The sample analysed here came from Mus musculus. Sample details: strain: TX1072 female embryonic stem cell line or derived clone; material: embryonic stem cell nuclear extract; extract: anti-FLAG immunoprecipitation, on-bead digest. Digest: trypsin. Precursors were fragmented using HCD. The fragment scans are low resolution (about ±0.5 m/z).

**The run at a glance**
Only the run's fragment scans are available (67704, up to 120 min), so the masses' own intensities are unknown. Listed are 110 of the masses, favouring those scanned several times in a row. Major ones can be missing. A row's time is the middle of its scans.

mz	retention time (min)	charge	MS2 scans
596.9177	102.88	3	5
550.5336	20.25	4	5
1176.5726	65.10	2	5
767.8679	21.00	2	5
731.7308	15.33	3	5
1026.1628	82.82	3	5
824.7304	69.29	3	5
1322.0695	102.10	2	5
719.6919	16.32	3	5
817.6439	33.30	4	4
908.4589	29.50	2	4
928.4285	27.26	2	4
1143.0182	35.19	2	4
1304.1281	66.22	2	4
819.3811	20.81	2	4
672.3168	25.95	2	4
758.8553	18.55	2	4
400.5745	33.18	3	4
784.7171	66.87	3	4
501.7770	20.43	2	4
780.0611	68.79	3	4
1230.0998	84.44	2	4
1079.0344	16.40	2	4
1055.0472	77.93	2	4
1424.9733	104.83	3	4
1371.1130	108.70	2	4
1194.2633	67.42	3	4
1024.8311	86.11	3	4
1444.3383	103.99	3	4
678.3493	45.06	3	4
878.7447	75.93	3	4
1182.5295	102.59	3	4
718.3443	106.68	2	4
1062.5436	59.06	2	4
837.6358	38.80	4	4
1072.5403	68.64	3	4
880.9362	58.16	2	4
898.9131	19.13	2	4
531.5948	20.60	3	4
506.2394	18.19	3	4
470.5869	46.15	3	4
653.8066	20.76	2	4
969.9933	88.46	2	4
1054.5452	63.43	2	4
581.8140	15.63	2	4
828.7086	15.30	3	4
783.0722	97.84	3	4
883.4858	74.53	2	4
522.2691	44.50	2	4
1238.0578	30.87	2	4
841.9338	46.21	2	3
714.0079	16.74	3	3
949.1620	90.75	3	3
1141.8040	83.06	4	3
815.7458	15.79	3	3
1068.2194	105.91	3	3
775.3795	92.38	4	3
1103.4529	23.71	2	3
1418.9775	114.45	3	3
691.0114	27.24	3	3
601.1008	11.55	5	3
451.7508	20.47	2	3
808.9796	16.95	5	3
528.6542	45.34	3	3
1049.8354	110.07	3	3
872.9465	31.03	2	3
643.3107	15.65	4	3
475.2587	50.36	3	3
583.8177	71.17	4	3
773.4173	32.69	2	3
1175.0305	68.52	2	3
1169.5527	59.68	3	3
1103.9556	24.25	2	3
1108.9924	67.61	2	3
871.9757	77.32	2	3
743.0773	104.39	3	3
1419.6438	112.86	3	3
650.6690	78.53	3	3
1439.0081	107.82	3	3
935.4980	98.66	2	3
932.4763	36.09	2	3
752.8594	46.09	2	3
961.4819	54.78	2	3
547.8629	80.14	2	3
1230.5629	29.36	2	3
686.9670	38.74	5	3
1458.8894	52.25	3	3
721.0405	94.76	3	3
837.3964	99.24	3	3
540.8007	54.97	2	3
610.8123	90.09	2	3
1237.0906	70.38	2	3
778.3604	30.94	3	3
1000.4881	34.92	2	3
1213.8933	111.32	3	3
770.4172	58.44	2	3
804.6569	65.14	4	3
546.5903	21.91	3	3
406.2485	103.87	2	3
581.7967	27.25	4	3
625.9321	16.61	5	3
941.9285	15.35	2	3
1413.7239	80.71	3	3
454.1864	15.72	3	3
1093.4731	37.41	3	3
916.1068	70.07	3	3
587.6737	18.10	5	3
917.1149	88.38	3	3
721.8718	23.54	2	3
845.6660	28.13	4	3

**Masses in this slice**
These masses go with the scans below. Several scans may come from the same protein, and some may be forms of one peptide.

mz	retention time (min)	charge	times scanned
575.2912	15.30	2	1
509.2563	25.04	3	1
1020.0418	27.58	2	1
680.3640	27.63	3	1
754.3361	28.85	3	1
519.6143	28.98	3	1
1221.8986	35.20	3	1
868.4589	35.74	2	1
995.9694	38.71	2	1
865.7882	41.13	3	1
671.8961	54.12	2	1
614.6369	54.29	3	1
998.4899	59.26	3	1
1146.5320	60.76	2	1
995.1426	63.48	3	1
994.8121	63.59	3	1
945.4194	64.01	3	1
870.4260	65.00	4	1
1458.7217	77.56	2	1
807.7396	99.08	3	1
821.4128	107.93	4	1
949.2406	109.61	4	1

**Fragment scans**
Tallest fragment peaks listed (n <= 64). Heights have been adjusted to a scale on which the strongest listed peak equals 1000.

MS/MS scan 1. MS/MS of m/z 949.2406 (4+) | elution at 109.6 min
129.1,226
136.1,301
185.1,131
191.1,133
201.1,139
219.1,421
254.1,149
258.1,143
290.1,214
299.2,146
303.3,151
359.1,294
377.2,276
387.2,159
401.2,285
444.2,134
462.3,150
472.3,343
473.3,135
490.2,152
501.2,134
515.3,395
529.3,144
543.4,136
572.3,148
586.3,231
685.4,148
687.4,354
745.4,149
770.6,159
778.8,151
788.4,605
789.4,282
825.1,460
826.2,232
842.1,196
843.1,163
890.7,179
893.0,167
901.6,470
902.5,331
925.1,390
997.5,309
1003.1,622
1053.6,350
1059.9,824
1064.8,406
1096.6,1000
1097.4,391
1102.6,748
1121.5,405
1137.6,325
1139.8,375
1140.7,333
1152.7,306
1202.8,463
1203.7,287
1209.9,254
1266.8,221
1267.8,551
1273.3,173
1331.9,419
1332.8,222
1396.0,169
Labelled peaks:
303.3 → y2 +RK
515.3 → y4 +PD
586.3 → y5 +A
687.4 → y6 +T
901.6 → y8 +LT
778.8 → y14++
1064.8 → y19++
1121.5 → y20++ +L
1202.8 → y21++ +Y
1331.9 → y23++ +EE
1396.0 → y24++ +Q
1003.1 → y26+++ +SE
1059.9 → y28+++ +GL
1102.6 → y29+++ +Q
219.1 → b2 +FA
290.1 → b3 +A
377.2 → b4 +S
490.2 → b5 +I
129.1 → y1-H2O
401.2 → y3-NH3
201.1 → b2-H2O
359.1 → b4-H2O
472.3 → b5-H2O
191.1 → a2
462.3 → a5
788.4 → y7 or b8
136.1 → Imm-Y
473.3 → b5-H2O M+1
902.5 → y8 M+1
Possible sequences:
  FAASIQGLSEQEEYLCVQIKELEANVLTTAPDRK (confident)
Source protein: Structural maintenance of chromosomes protein 4 (Smc4, Q8CG47)

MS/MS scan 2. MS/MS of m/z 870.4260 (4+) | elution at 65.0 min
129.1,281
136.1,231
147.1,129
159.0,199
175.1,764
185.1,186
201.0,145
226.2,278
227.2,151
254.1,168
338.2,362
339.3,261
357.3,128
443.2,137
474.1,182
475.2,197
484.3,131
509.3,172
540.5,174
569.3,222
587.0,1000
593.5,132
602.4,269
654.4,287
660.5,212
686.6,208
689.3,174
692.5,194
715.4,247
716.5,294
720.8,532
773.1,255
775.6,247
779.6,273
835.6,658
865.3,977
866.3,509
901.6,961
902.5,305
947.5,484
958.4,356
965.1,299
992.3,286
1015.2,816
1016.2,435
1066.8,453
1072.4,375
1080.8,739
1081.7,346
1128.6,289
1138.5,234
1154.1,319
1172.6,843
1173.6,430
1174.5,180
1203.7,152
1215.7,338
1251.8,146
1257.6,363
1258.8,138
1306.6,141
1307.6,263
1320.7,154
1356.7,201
Labelled peaks:
147.1 → y1 +K
475.2 → y4 +ATR
947.5 → y8
1172.6 → y10 +PQ
587.0 → y10++
660.5 → y11++ +F
1138.5 → y19++
689.3 → b5
602.4 → b9++
773.1 → b12++ +EVL
901.6 → b14++ +QE
958.4 → b15++ +L
1015.2 → b16++ +N
1080.8 → b17++ +M
720.8 → b17+++
1154.1 → b18++ +F
1257.6 → b20-H2O++
129.1 → a1 or y1-H2O
474.1 → y8++ or b7++
716.5 → b11++ or y18+++
1173.6 → y10 M+1
Possible sequences:
  RQQEFEQKEEVLQELNMFPQLDDEATRK (probable)
Source protein: Guanine nucleotide-binding protein-like 3-like protein (Gnl3l, Q6PGG6)

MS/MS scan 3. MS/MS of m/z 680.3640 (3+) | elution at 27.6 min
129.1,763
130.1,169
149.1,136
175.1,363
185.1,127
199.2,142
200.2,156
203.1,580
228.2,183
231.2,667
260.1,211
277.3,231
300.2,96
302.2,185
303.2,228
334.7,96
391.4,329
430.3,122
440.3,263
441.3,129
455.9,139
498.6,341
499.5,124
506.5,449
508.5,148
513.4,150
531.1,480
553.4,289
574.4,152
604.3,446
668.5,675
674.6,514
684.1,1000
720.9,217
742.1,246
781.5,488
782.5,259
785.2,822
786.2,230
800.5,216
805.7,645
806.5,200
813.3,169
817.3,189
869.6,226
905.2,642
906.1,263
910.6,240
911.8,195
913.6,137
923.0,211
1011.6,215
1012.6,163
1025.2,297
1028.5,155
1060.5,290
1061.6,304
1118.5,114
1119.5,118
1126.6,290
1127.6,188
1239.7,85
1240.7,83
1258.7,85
Labelled peaks:
175.1 → y1 +R
303.2 → y2 +K
440.3 → y3 +H
553.4 → y4 +L
277.3 → y4++
668.5 → y5 +D
334.7 → y5++
781.5 → y6 +L
391.4 → y6++
910.6 → y7 +E
455.9 → y7++
1011.6 → y8 +T
506.5 → y8++
1126.6 → y9 +D
1239.7 → y10 +L
805.7 → y13++ +KEL
869.6 → y14++ +Q
905.2 → y15++ +A
231.2 → b2 +TE
302.2 → b3 +A
430.3 → b4 +Q
913.6 → b8
1028.5 → b9 +D
1258.7 → b11 +TE
203.1 → a2
800.5 → b7 or b14++
674.6 → parent-H2O+++
782.5 → y6 M+1
1012.6 → y8 M+1
1127.6 → y9 M+1
1240.7 → y10 M+1
Possible sequences:
  TEAQKELLDTELDLHKR (confident)
Source protein: RNA-binding protein 27 (Rbm27, Q5SFM8)

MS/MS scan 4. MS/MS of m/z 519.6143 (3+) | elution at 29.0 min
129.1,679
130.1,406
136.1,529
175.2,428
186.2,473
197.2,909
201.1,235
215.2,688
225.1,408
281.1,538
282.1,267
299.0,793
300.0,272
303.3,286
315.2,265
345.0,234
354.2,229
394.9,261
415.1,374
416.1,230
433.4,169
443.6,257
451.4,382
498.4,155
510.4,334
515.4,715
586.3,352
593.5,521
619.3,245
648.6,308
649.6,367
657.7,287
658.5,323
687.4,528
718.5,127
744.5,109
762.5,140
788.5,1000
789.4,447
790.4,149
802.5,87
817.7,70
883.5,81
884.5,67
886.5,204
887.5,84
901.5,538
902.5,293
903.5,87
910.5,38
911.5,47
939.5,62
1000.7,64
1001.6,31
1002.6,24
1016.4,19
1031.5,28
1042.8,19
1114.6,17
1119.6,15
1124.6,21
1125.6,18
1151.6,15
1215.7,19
Relative to scan 1, this peptide measures about 2237.11 Da lighter. Shared peaks include that scan's y2, y4, y5, y6 and y8.
Labelled peaks:
303.3 → y2 +RK
515.4 → y4 +PD
586.3 → y5 +A
687.4 → y6 +T
788.5 → y7 +T
394.9 → y7++
901.5 → y8 +L
451.4 → y8++
1000.7 → y9 +V
1114.6 → y10 +N
593.5 → y11++ +A
657.7 → y12++ +E
129.1 → y1-H2O
498.4 → y4-NH3
225.1 → b2-H2O
354.2 → b3-H2O
215.2 → a2
619.3 → b12-H2O++ or b12-NH3++
789.4 → y7 M+1
902.5 → y8 M+1
1001.6 → y9 M+1
Possible sequences:
  ELEANVLTTAPDRK (confident)
Source protein: Structural maintenance of chromosomes protein 4 (Smc4, Q8CG47)

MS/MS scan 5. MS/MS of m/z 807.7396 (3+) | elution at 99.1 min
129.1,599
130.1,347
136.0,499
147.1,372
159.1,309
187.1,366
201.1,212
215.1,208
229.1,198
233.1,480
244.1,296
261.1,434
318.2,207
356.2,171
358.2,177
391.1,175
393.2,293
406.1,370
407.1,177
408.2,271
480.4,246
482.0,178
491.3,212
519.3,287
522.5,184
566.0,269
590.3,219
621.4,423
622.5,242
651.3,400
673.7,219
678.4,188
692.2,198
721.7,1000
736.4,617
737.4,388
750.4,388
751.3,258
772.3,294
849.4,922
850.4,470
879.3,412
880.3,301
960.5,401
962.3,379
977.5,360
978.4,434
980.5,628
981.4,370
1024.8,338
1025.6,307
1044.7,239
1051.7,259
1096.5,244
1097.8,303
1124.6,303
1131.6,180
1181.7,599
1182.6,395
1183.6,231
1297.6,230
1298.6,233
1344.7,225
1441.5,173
Labelled peaks:
147.1 → y1 +K
393.2 → y3 +FV
621.4 → y5 +LD
736.4 → y6 +D
849.4 → y7 +L
977.5 → y8 +Q
1124.6 → y9 +F
1181.7 → y10 +G
1344.7 → y11 +Y
721.7 → y12++ +P
772.3 → y13++ +T
244.1 → b2 +KD
651.3 → b5 +PYF
750.4 → b6 +V
879.3 → b7 +E
980.5 → b8 +T
1297.6 → b11 +PYG
129.1 → y1-H2O
229.1 → y2-NH3
136.0 → Imm-Y
850.4 → y7 M+1
981.4 → b8 M+1
1182.6 → y10 M+1
1298.6 → b11 M+1
Possible sequences:
  KDPYFVETPYGFQLDLDFVK (confident)
Source protein: KN motif and ankyrin repeat domains 1 (Kank1, E9Q238)

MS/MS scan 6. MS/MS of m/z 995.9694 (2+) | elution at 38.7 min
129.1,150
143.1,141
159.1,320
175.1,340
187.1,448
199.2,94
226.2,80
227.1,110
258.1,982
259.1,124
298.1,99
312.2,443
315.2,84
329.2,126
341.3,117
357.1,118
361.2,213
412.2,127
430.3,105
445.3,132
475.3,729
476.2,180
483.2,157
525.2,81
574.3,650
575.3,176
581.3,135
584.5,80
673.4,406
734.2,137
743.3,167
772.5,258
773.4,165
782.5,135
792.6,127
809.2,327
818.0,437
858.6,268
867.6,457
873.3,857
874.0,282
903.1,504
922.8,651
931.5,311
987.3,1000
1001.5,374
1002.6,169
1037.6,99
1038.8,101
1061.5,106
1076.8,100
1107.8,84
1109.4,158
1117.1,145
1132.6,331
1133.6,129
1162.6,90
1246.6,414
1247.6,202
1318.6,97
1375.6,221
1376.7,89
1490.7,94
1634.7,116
Labelled peaks:
175.1 → y1 +R
312.2 → y2 +H
475.3 → y3 +Y
574.3 → y4 +V
673.4 → y5 +V
772.5 → y6 +V
1001.5 → y8 +ND
1132.6 → y9 +M
1246.6 → y10 +N
1375.6 → y11 +E
1490.7 → y12 +D
1634.7 → y14 +GS
818.0 → y14++
867.6 → y15++ +V
903.1 → y16++ +A
187.1 → b2 +SV
258.1 → b3 +A
357.1 → b4 +V
1318.6 → b13
483.2 → b6-H2O
159.1 → a2
329.2 → a4
987.3 → parent-H2O++
476.2 → y3 M+1
575.3 → y4 M+1
773.4 → y6 M+1
1002.6 → y8 M+1
1133.6 → y9 M+1
1247.6 → y10 M+1
1376.7 → y11 M+1
Possible sequences:
  SVAVGSDENMNDVVVYHR (confident)
Source protein: KN motif and ankyrin repeat domains 1 (Kank1, E9Q238)

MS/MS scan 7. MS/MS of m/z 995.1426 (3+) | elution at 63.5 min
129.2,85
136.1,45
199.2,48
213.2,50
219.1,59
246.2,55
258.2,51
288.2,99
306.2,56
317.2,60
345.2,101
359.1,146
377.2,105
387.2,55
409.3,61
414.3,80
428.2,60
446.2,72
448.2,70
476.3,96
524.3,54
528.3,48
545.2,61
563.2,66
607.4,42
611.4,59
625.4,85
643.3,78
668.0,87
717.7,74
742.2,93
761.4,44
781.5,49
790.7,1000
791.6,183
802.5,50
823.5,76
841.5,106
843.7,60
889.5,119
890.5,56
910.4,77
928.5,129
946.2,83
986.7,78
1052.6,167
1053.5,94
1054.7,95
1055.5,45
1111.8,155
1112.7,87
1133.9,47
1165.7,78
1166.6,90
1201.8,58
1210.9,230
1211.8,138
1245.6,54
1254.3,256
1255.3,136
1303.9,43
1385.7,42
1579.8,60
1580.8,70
Labelled peaks:
246.2 → y2 +VK
317.2 → y3 +A
802.5 → y7
889.5 → y8 +S
1052.6 → y9 +Y
1165.7 → y10 +I
790.7 → y14++
1111.8 → y20++
1210.9 → y22++ +PT
1254.3 → y23++ +S
1303.9 → y24++ +V
219.1 → b2 +MS
306.2 → b3 +S
377.2 → b4 +A
476.3 → b5 +V
563.2 → b6 +S
761.4 → b8 +PT
129.2 → y1-H2O
781.5 → y14-H2O++
1201.8 → y22-H2O++
288.2 → b3-H2O
359.1 → b4-H2O
545.2 → b6-H2O
841.5 → b9-NH3
742.2 → y13++ or b15-H2O++
136.1 → Imm-Y
890.5 → y8 M+1
1053.5 → y9 M+1
Possible sequences:
  MSSAVSPTPDITSEPPGYIYSSNFHAVK as its M+1 isotope (likely)
Source protein: a variant or close relative of Sorbin and SH3 domain-containing protein 1 (Sorbs1, Q62417), if the peptide is right

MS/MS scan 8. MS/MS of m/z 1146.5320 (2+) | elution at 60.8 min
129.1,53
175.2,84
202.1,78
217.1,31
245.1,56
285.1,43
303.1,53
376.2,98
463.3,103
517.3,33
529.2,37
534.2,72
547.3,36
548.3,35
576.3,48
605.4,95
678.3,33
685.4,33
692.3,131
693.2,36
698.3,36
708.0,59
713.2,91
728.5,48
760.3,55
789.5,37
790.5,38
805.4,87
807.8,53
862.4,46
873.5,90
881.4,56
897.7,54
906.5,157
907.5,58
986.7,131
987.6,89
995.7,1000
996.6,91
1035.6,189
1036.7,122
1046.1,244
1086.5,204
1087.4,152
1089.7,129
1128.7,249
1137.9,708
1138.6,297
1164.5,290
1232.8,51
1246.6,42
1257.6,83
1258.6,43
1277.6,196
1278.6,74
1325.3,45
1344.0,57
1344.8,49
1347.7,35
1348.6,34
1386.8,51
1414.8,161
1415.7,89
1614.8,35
Labelled peaks:
175.2 → y1 +R
376.2 → y3 +SN
463.3 → y4 +S
534.2 → y5 +A
605.4 → y6 +A
692.3 → y7 +S
805.4 → y8 +L
906.5 → y9 +T
1035.6 → y10 +E
1164.5 → y11 +E
1277.6 → y12 +L
1414.8 → y13 +H
708.0 → y13++
1614.8 → y15 +AE
873.5 → y16++ +M
995.7 → y18++ +PF
1046.1 → y19++ +T
1089.7 → y20++ +S
202.1 → b2 +NS
303.1 → b3 +T
547.3 → b5 +PF
678.3 → b6 +M
1128.7 → b10
1257.6 → b11 +E
1386.8 → b12 +E
517.3 → y5-NH3
986.7 → y18-H2O++
285.1 → b3-H2O
529.2 → b5-H2O
1137.9 → parent-H2O++
693.2 → y7 M+1
907.5 → y9 M+1
1036.7 → y10 M+1
1258.6 → b11 M+1
1278.6 → y12 M+1
1415.7 → y13 M+1
Possible sequences:
  NSTPFMAEHLEETLSAASSNR (confident)
Source protein: Eukaryotic translation initiation factor 4E transporter (Eif4enif1, Q9EST3)

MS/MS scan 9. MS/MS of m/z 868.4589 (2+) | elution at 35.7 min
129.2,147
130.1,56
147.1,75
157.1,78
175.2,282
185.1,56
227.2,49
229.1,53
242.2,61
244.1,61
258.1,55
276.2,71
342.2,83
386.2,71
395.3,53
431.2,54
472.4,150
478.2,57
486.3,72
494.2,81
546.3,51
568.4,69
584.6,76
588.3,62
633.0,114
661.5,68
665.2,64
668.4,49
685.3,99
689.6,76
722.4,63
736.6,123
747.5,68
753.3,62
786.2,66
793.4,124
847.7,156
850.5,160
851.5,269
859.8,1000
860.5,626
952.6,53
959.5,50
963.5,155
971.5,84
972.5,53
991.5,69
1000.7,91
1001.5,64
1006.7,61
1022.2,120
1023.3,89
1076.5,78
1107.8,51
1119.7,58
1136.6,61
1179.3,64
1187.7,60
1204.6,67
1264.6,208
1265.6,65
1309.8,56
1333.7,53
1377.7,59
Labelled peaks:
175.2 → y1 +R
472.4 → y4 +LLA
1000.7 → y9
244.1 → b2 +RS
494.2 → b4 +YS
736.6 → b7 +AGN
1264.6 → b12
633.0 → b12++
1377.7 → b13 +L
157.1 → y1-H2O
229.1 → y2-NH3
342.2 → y3-NH3
227.2 → b2-NH3
129.2 → a1
859.8 → parent-H2O++
1001.5 → y9 M+1
1265.6 → b12 M+1
Possible sequences:
  RSYSAGNASQLELLAR (confident)
Source protein: KN motif and ankyrin repeat domains 1 (Kank1, E9Q238)

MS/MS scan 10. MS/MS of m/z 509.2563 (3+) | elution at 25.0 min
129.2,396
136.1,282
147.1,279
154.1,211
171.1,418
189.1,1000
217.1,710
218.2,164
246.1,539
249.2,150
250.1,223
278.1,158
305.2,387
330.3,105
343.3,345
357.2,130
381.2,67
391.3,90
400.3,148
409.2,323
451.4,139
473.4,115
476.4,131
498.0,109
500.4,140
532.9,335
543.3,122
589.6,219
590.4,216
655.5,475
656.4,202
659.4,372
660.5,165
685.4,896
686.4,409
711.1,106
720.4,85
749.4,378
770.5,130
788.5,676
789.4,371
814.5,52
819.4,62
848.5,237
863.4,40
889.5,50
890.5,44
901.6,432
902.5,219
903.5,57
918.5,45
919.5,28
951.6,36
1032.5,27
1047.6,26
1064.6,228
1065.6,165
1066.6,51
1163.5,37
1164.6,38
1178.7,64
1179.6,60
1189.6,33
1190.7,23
Labelled peaks:
147.1 → y1 +K
246.1 → y2 +V
473.4 → y4 +KV
659.4 → y6 +GE
330.3 → y6++
788.5 → y7 +E
901.6 → y8 +I
451.4 → y8++
1064.6 → y9 +Y
532.9 → y9++
1178.7 → y10 +N
655.5 → y11++ +M
217.1 → b2 +SE
129.2 → y1-H2O
770.5 → y7-H2O
1047.6 → y9-NH3
1163.5 → b10-H2O
1164.6 → b10-NH3
189.1 → a2
136.1 → Imm-Y
660.5 → y6 M+1
789.4 → y7 M+1
902.5 → y8 M+1
1065.6 → y9 M+1
1179.6 → y10 M+1
Possible sequences:
  SEMNYIEGEKVVK (confident)
Source protein: Sorbin and SH3 domain-containing protein 1 (Sorbs1, Q62417)

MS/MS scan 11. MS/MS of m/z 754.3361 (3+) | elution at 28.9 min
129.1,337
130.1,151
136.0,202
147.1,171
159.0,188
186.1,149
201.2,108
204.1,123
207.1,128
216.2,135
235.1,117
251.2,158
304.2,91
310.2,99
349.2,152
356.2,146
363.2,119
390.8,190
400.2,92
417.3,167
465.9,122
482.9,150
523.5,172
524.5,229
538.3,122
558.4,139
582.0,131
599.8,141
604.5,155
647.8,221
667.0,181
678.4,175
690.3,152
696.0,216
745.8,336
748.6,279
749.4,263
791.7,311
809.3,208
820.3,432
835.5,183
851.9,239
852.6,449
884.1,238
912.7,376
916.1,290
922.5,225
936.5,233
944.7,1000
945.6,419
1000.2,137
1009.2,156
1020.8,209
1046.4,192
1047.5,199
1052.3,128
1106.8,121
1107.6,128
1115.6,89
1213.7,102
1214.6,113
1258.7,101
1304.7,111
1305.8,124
Labelled peaks: no assignments
Possible sequences: unknown

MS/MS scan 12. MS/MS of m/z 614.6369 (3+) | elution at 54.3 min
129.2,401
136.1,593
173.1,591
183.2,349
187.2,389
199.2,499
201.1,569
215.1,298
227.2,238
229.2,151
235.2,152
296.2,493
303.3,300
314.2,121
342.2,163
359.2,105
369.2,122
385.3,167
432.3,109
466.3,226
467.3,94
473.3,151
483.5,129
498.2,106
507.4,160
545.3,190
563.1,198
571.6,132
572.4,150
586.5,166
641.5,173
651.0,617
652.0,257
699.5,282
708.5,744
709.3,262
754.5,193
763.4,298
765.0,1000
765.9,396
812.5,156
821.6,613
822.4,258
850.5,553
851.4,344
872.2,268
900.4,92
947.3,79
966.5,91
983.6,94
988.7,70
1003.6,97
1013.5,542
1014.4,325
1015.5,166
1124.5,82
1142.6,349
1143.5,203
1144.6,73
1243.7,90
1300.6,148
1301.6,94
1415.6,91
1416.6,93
Labelled peaks:
303.3 → y2 +KR
432.3 → y3 +E
545.3 → y4 +L
763.4 → y6 +CD
850.5 → y7 +S
1013.5 → y8 +Y
507.4 → y8++
1142.6 → y9 +E
1243.7 → y10 +T
1300.6 → y11 +G
651.0 → y11++
1415.6 → y12 +D
708.5 → y12++
765.0 → y13++ +L
821.6 → y14++ +L
872.2 → y15++ +T
201.1 → b2 +VT
314.2 → b3 +L
498.2 → y8-H2O++
1124.5 → y9-H2O
699.5 → y12-H2O++
812.5 → y14-H2O++
183.2 → b2-H2O
296.2 → b3-H2O
173.1 → a2
136.1 → Imm-Y
851.4 → y7 M+1
1014.4 → y8 M+1
1143.5 → y9 M+1
1301.6 → y11 M+1
1416.6 → y12 M+1
Possible sequences:
  VTLLDGTEYSCDLEKR (confident)
Source protein: Band 4.1-like protein 2 (Epb41l2, O70318)

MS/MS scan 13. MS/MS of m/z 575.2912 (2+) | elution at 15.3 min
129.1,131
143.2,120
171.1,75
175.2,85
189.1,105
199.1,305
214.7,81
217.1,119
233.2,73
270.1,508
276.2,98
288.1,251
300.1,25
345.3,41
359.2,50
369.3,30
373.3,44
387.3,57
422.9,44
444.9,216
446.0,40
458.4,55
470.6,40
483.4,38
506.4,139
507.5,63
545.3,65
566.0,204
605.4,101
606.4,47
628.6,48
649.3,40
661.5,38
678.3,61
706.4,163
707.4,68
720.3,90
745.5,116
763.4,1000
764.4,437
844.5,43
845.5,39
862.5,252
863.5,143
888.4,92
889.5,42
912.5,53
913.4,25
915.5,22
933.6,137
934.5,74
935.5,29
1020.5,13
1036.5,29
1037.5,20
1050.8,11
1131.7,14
Labelled peaks:
175.2 → y1 +R
276.2 → y2 +T
506.4 → y4 +TE
605.4 → y5 +V
706.4 → y6 +T
763.4 → y7 +G
862.5 → y8 +V
933.6 → y9 +A
217.1 → b2 +DT
288.1 → b3 +A
545.3 → b6 +VGT
745.5 → b8 +VT
844.5 → y8-H2O
915.5 → y9-H2O
199.1 → b2-H2O
270.1 → b3-H2O
369.3 → b4-H2O
189.1 → a2
359.2 → a4
507.5 → y4 M+1
606.4 → y5 M+1
707.4 → y6 M+1
764.4 → y7 M+1
863.5 → y8 M+1
934.5 → y9 M+1
Possible sequences:
  DTAVGTVTETR (confident)
Source protein: KN motif and ankyrin repeat domains 1 (Kank1, E9Q238)

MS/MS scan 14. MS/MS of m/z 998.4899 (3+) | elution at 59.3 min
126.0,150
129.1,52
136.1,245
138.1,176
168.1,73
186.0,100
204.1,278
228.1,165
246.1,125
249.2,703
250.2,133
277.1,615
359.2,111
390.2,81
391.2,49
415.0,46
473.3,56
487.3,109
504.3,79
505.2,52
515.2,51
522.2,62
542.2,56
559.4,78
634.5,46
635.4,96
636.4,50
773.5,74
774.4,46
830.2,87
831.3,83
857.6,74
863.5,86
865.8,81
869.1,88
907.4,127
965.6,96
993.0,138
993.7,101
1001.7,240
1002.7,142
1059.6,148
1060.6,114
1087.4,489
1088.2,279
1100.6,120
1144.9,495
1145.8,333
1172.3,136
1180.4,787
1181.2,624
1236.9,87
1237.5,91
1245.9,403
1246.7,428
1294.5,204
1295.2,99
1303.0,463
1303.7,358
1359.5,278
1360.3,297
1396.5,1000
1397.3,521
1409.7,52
Labelled peaks:
246.1 → y2 +VK
359.2 → y3 +I
487.3 → y4 +Q
634.5 → y5 +F
1059.6 → y9
773.5 → y13++
830.2 → y14++ +L
1001.7 → y18++
1087.4 → y20++ +GN
1144.9 → y21++ +D
1180.4 → y22++ +A
1303.0 → y24++ +NM
869.1 → y24+++
1359.5 → y25++ +I
277.1 → b2 +YI
390.2 → b3 +I
504.3 → b4 +N
635.4 → b5 +M
129.1 → y1-H2O
228.1 → y2-H2O
249.2 → a2
865.8 → y15++ or b16-H2O++
1245.9 → y23++ or y11
136.1 → Imm-Y
636.4 → b5 M+1
1060.6 → y9 M+1
Possible sequences:
  YIINMADGNGNTALHYSVSHSNFQIVK (confident)
Source protein: KN motif and ankyrin repeat domains 1 (Kank1, E9Q238)

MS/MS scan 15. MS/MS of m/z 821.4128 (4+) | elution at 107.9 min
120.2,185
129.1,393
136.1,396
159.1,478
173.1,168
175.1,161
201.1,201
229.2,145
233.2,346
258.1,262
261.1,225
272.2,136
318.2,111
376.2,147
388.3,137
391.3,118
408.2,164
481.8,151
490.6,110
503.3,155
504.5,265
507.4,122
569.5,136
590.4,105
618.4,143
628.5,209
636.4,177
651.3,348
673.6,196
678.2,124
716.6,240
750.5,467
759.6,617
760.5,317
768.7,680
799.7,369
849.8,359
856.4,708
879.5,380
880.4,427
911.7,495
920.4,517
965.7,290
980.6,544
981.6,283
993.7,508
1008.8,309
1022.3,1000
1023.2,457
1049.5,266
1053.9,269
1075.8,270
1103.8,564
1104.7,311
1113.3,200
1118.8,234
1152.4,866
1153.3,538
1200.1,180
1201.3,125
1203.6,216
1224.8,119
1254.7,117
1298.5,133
Relative to scan 5, this peptide measures about 861.43 Da heavier. The peaks in common include that scan's b5, b6, b7 and b8. Shifted by that mass, divided by the ion's charge: that scan's y1 to 1008.8 (y8 here), y3 to 1254.7 (y10 here), y12++ to 1152.4 (y19++ here).
Labelled peaks:
388.3 → y3 +IQK
503.3 → y4 +D
618.4 → y5 +D
880.4 → y7 +YV
1008.8 → y8 +K
1254.7 → y10 +FV
799.7 → y13++ +DLD
920.4 → y15++ +QL
993.7 → y16++ +F
1022.3 → y17++ +G
1103.8 → y18++ +Y
1152.4 → y19++ +P
768.7 → y19+++
504.5 → b4
651.3 → b5 +F
750.5 → b6 +V
376.2 → b6++
879.5 → b7 +E
980.6 → b8 +T
258.1 → y2-NH3
856.4 → y14++ or b21+++
120.2 → Imm-F
136.1 → Imm-Y
981.6 → b8 M+1
Possible sequences:
  KDPYFVETPYGFQLDLDFVKYVDDIQK (confident)
Source protein: KN motif and ankyrin repeat domains 1 (Kank1, E9Q238)

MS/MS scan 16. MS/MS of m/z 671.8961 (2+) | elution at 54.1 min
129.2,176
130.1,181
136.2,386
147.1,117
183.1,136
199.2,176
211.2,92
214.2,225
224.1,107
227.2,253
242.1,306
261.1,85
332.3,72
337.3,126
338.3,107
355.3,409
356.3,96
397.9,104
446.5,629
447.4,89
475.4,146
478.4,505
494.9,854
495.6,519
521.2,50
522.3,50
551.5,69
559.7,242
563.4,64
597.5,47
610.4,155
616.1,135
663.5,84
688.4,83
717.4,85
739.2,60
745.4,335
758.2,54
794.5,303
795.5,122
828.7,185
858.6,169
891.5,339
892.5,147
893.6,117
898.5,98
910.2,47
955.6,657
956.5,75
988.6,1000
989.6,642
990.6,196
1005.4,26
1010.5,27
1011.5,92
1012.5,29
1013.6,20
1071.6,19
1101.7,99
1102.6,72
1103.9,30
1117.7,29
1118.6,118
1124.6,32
Labelled peaks:
610.4 → y5
794.5 → y7 +PS
397.9 → y7++
891.5 → y8 +P
446.5 → y8++
988.6 → y9 +P
494.9 → y9++
1101.7 → y10 +L
551.5 → y10++
242.1 → b2 +QL
355.3 → b3 +L
1071.6 → b10
224.1 → b2-H2O
337.3 → b3-H2O
214.2 → a2
356.3 → b3 M+1
795.5 → y7 M+1
892.5 → y8 M+1
989.6 → y9 M+1
1102.6 → y10 M+1
Possible sequences:
  QLLPPPSPQLPR (confident)
Source protein: KN motif and ankyrin repeat domains 1 (Kank1, E9Q238)

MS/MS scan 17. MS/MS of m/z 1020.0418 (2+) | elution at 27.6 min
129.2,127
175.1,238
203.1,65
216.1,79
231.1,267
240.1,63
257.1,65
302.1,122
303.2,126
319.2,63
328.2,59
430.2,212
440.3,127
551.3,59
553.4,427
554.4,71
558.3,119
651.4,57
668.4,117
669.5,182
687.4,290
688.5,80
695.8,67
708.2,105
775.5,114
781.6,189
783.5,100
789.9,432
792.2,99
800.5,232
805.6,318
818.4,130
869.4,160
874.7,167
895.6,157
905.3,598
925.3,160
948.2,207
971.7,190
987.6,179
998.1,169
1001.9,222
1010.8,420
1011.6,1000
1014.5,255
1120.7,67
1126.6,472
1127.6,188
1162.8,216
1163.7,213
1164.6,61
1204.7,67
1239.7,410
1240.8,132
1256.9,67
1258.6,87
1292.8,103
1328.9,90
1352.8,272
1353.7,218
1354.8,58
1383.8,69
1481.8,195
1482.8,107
Same neutral mass as scan 3, in a different charge state and at about the same time. The peaks in common include that scan's y4, y5, y6, y8, y9, y10, y13++ and y15++.
Labelled peaks:
175.1 → y1 +R
303.2 → y2 +K
440.3 → y3 +H
553.4 → y4 +L
668.4 → y5 +D
781.6 → y6 +L
1011.6 → y8 +TE
1126.6 → y9 +D
1239.7 → y10 +L
1352.8 → y11 +L
1481.8 → y12 +E
805.6 → y13++ +K
905.3 → y15++ +AQ
231.1 → b2 +TE
302.1 → b3 +A
430.2 → b4 +Q
558.3 → b5 +K
687.4 → b6 +E
800.5 → b7 +L
1258.6 → b11
651.4 → y5-NH3
669.5 → b6-H2O
783.5 → b7-NH3
895.6 → b8-H2O
203.1 → a2
869.4 → y14++ or b15++
1010.8 → parent-H2O++
554.4 → y4 M+1
688.5 → b6 M+1
1127.6 → y9 M+1
1240.8 → y10 M+1
1482.8 → y12 M+1
Possible sequences:
  TEAQKELLDTELDLHKR (confident)
Source protein: RNA-binding protein 27 (Rbm27, Q5SFM8)

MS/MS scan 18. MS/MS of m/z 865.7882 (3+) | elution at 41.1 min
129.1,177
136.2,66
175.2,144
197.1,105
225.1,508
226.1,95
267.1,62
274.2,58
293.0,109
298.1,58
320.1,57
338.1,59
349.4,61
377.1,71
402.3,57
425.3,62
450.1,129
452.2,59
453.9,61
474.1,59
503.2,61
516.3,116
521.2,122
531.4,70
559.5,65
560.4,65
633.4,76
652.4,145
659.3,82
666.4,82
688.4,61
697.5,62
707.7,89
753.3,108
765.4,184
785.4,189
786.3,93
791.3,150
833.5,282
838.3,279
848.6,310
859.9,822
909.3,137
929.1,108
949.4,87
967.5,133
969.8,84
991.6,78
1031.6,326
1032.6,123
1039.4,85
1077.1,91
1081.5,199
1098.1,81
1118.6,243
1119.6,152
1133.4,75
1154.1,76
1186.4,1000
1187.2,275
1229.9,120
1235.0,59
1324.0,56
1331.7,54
Labelled peaks:
175.2 → y1 +R
425.3 → y3 +HI
402.3 → y6++ +HLQ
1031.6 → y8 +PM
516.3 → y8++
1118.6 → y9 +S
1331.7 → y11 +NV
909.3 → y16++
1081.5 → y20++
1186.4 → y22++ +PL
791.3 → y22+++
1229.9 → y23++ +S
225.1 → b2 +HS
967.5 → b10
848.6 → b9-H2O
949.4 → b10-H2O
1077.1 → b21-H2O++
197.1 → a2
666.4 → y5 or b7
859.9 → parent-H2O+++
1032.6 → y8 M+1
1119.6 → y9 M+1
Possible sequences:
  HSPLSSGISTPVTNVSPMHLQHIR (confident)
Source protein: KN motif and ankyrin repeat domains 1 (Kank1, E9Q238)

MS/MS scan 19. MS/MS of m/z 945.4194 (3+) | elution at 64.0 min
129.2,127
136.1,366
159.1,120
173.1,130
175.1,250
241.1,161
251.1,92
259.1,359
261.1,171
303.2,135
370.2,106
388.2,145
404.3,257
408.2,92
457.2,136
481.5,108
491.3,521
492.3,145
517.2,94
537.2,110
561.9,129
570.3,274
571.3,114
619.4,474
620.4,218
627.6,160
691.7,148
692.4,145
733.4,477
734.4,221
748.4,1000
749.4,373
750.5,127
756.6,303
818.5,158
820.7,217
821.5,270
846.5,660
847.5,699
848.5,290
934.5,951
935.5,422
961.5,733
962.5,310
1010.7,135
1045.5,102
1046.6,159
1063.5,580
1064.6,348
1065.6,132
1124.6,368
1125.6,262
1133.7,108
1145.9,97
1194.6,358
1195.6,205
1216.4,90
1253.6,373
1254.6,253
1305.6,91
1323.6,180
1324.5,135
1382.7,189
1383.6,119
Labelled peaks:
175.1 → y1 +R
303.2 → y2 +Q
404.3 → y3 +T
491.3 → y4 +S
619.4 → y5 +Q
748.4 → y6 +E
847.5 → y7 +V
934.5 → y8 +S
1063.5 → y9 +E
1194.6 → y10 +M
1323.6 → y11 +E
457.2 → b5
570.3 → b6 +L
733.4 → b7 +Y
846.5 → b8 +I
961.5 → b9 +D
481.5 → b9++
1124.6 → b10 +Y
1253.6 → b11 +E
627.6 → b11++
1382.7 → b12 +E
756.6 → b13++ +E
1216.4 → b21++
1045.5 → y9-H2O
1046.6 → y9-NH3
1305.6 → y11-H2O
129.2 → a1
818.5 → a8
136.1 → Imm-Y
492.3 → y4 M+1
571.3 → b6 M+1
620.4 → y5 M+1
734.4 → b7 M+1
749.4 → y6 M+1
848.5 → y7 M+1
935.5 → y8 M+1
962.5 → b9 M+1
1064.6 → y9 M+1
1125.6 → b10 M+1
1195.6 → y10 M+1
1254.6 → b11 M+1
1324.5 → y11 M+1
1383.6 → b12 M+1
Possible sequences:
  RGGGELYIDYEEEEMESVEQSTQR (confident)
Source protein: KN motif and ankyrin repeat domains 1 (Kank1, E9Q238)

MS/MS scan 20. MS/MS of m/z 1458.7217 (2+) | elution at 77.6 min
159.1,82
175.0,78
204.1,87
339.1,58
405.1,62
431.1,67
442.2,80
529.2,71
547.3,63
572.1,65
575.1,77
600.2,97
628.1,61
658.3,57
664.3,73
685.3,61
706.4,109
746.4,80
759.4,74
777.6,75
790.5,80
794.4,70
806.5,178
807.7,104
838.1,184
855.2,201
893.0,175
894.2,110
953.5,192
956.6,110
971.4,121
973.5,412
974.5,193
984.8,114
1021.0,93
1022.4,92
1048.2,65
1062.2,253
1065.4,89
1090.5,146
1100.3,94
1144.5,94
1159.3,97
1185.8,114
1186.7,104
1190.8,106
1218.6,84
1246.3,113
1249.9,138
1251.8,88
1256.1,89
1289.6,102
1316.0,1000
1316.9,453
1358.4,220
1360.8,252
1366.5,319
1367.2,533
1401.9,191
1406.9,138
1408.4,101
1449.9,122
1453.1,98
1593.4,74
Labelled peaks:
547.3 → y5
806.5 → y8 +SAT
1090.5 → y10 +HF
1218.6 → y11 +Q
973.5 → y17++
1159.3 → y20++ +IEE
1289.6 → y23++ +GGF
1366.5 → y25++ +PG
339.1 → b4
600.2 → b7 +GGF
971.4 → b10 +IEE
1100.3 → b11 +E
1185.8 → b22++
529.2 → y5-H2O
685.3 → a8
953.5 → y9 or b10-H2O
1449.9 → parent-H2O++
807.7 → y8 M+1
Possible sequences:
  ALPGGGFIEEEKDELLQHFSATNQASK (probable)
Source protein: RNA-binding protein 27 (Rbm27, Q5SFM8)

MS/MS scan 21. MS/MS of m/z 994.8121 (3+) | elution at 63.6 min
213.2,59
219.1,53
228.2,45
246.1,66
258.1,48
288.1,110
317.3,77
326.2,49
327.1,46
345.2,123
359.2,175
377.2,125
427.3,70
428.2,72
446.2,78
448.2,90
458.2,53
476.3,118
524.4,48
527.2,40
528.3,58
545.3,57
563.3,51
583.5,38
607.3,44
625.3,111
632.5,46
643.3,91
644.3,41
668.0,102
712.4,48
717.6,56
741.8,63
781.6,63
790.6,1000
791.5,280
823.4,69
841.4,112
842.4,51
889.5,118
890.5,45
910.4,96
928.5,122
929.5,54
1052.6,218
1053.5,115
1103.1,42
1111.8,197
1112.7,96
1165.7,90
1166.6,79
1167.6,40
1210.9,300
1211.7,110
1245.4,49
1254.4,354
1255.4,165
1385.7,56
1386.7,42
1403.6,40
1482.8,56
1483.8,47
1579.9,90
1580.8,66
Labelled peaks:
246.1 → y2 +VK
317.3 → y3 +A
889.5 → y8
1052.6 → y9 +Y
1165.7 → y10 +I
1385.7 → y12 +GY
1482.8 → y13 +P
1579.9 → y14 +P
790.6 → y14++
1111.8 → y20++
1210.9 → y22++ +PT
1254.4 → y23++ +S
219.1 → b2 +MS
377.2 → b4 +SA
476.3 → b5 +V
563.3 → b6 +S
1403.6 → b14
288.1 → b3-H2O
359.2 → b4-H2O
458.2 → b5-H2O
545.3 → b6-H2O
643.3 → b7-NH3
841.4 → b9-NH3
448.2 → a5
644.3 → b7-NH3 M+1
842.4 → b9-NH3 M+1
890.5 → y8 M+1
1053.5 → y9 M+1
1166.6 → y10 M+1
1386.7 → y12 M+1
1483.8 → y13 M+1
1580.8 → y14 M+1
Possible sequences:
  MSSAVSPTPDITSEPPGYIYSSNFHAVK (probable)
Source protein: a variant or close relative of Sorbin and SH3 domain-containing protein 1 (Sorbs1, Q62417)

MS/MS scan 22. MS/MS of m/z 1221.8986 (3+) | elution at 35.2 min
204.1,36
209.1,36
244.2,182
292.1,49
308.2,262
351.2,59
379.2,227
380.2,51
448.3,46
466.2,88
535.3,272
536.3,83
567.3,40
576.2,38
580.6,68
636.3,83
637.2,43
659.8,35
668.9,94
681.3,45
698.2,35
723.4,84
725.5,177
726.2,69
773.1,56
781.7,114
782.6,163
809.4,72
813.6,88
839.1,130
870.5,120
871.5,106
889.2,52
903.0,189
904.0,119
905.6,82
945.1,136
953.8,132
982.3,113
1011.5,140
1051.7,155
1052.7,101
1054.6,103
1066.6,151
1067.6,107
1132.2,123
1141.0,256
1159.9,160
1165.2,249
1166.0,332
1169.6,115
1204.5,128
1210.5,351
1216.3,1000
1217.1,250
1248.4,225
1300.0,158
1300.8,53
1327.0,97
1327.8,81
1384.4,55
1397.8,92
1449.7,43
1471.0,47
Labelled peaks:
244.2 → y2 +PK
535.3 → y5 +PGH
636.3 → y6 +T
723.4 → y7 +S
870.5 → y8 +F
1066.6 → y10 +PV
1169.6 → y11 +C
1051.7 → y21++
1327.0 → y26++
308.2 → b3 +LGH
379.2 → b4 +A
466.2 → b5 +S
567.3 → b6 +T
681.3 → b7 +N
809.4 → b8 +Q
1011.5 → b10 +SD
668.9 → b13++ +TSH
1449.7 → b14 +L
725.5 → b14++
839.1 → b16++ +LN
903.0 → b17++ +Q
953.8 → b18++ +T
982.3 → b19++ +G
1248.4 → b25++
1300.0 → b26++ +C
1397.8 → b28++ +PV
1471.0 → b29++ +F
1141.0 → b34+++
448.3 → b5-H2O
351.2 → a4
1216.3 → parent-H2O+++
380.2 → b4 M+1
536.3 → y5 M+1
637.2 → y6 M+1
1067.6 → y10 M+1
Possible sequences:
  LGHASTNQSDTSHLLNQTGGSSGEDCPVFSTPGHPK (confident)
Source protein: RNA-binding protein 27 (Rbm27, Q5SFM8)

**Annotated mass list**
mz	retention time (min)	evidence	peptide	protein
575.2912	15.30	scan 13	DTAVGTVTETR	Kank1
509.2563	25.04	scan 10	SEMNYIEGEKVVK	Sorbs1
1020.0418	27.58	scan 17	TEAQKELLDTELDLHKR	Rbm27
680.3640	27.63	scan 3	TEAQKELLDTELDLHKR	Rbm27
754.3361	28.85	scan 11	unknown	-
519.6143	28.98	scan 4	ELEANVLTTAPDRK	Smc4
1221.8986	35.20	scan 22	LGHASTNQSDTSHLLNQTGGSSGEDCPVFSTPGHPK	Rbm27
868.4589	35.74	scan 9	RSYSAGNASQLELLAR	Kank1
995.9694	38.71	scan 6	SVAVGSDENMNDVVVYHR	Kank1
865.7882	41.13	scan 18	HSPLSSGISTPVTNVSPMHLQHIR	Kank1
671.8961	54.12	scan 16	QLLPPPSPQLPR	Kank1
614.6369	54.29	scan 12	VTLLDGTEYSCDLEKR	Epb41l2
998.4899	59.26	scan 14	YIINMADGNGNTALHYSVSHSNFQIVK	Kank1
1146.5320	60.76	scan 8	NSTPFMAEHLEETLSAASSNR	Eif4enif1
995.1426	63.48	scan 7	MSSAVSPTPDITSEPPGYIYSSNFHAVK as its M+1 isotope (uncertain)	a variant or close relative of Sorbs1, if the peptide is right
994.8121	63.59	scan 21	MSSAVSPTPDITSEPPGYIYSSNFHAVK	a variant or close relative of Sorbs1
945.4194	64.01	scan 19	RGGGELYIDYEEEEMESVEQSTQR	Kank1
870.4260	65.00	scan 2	RQQEFEQKEEVLQELNMFPQLDDEATRK	Gnl3l
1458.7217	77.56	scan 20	ALPGGGFIEEEKDELLQHFSATNQASK	Rbm27
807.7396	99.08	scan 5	KDPYFVETPYGFQLDLDFVK	Kank1
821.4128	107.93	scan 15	KDPYFVETPYGFQLDLDFVKYVDDIQK	Kank1
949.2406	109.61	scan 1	FAASIQGLSEQEEYLCVQIKELEANVLTTAPDRK	Smc4

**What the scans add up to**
- Scans 1 and 4: 2 peptides of Structural maintenance of chromosomes protein 4 (Smc4, Q8CG47). These scans cover residues 819-852 of its 1286 residues.
- Scans 3, 17, 20 and 22: 3 peptides of RNA-binding protein 27 (Rbm27, Q5SFM8). These scans cover residues 752-787, 897-913 and 977-1003 of its 1060 residues.
- Scans 5, 6, 9, 13, 14, 15, 16, 18 and 19: 9 peptides of KN motif and ankyrin repeat domains 1 (Kank1, E9Q238). These scans cover residues 28-54, 138-149, 241-264, 322-337, 340-363, 405-422, 429-439 and 1161-1187 of its 1360 residues.
- Scans 10 and 21: 2 peptides of Sorbin and SH3 domain-containing protein 1 (Sorbs1, Q62417) or of its close relatives. Scan 7 may belong here too.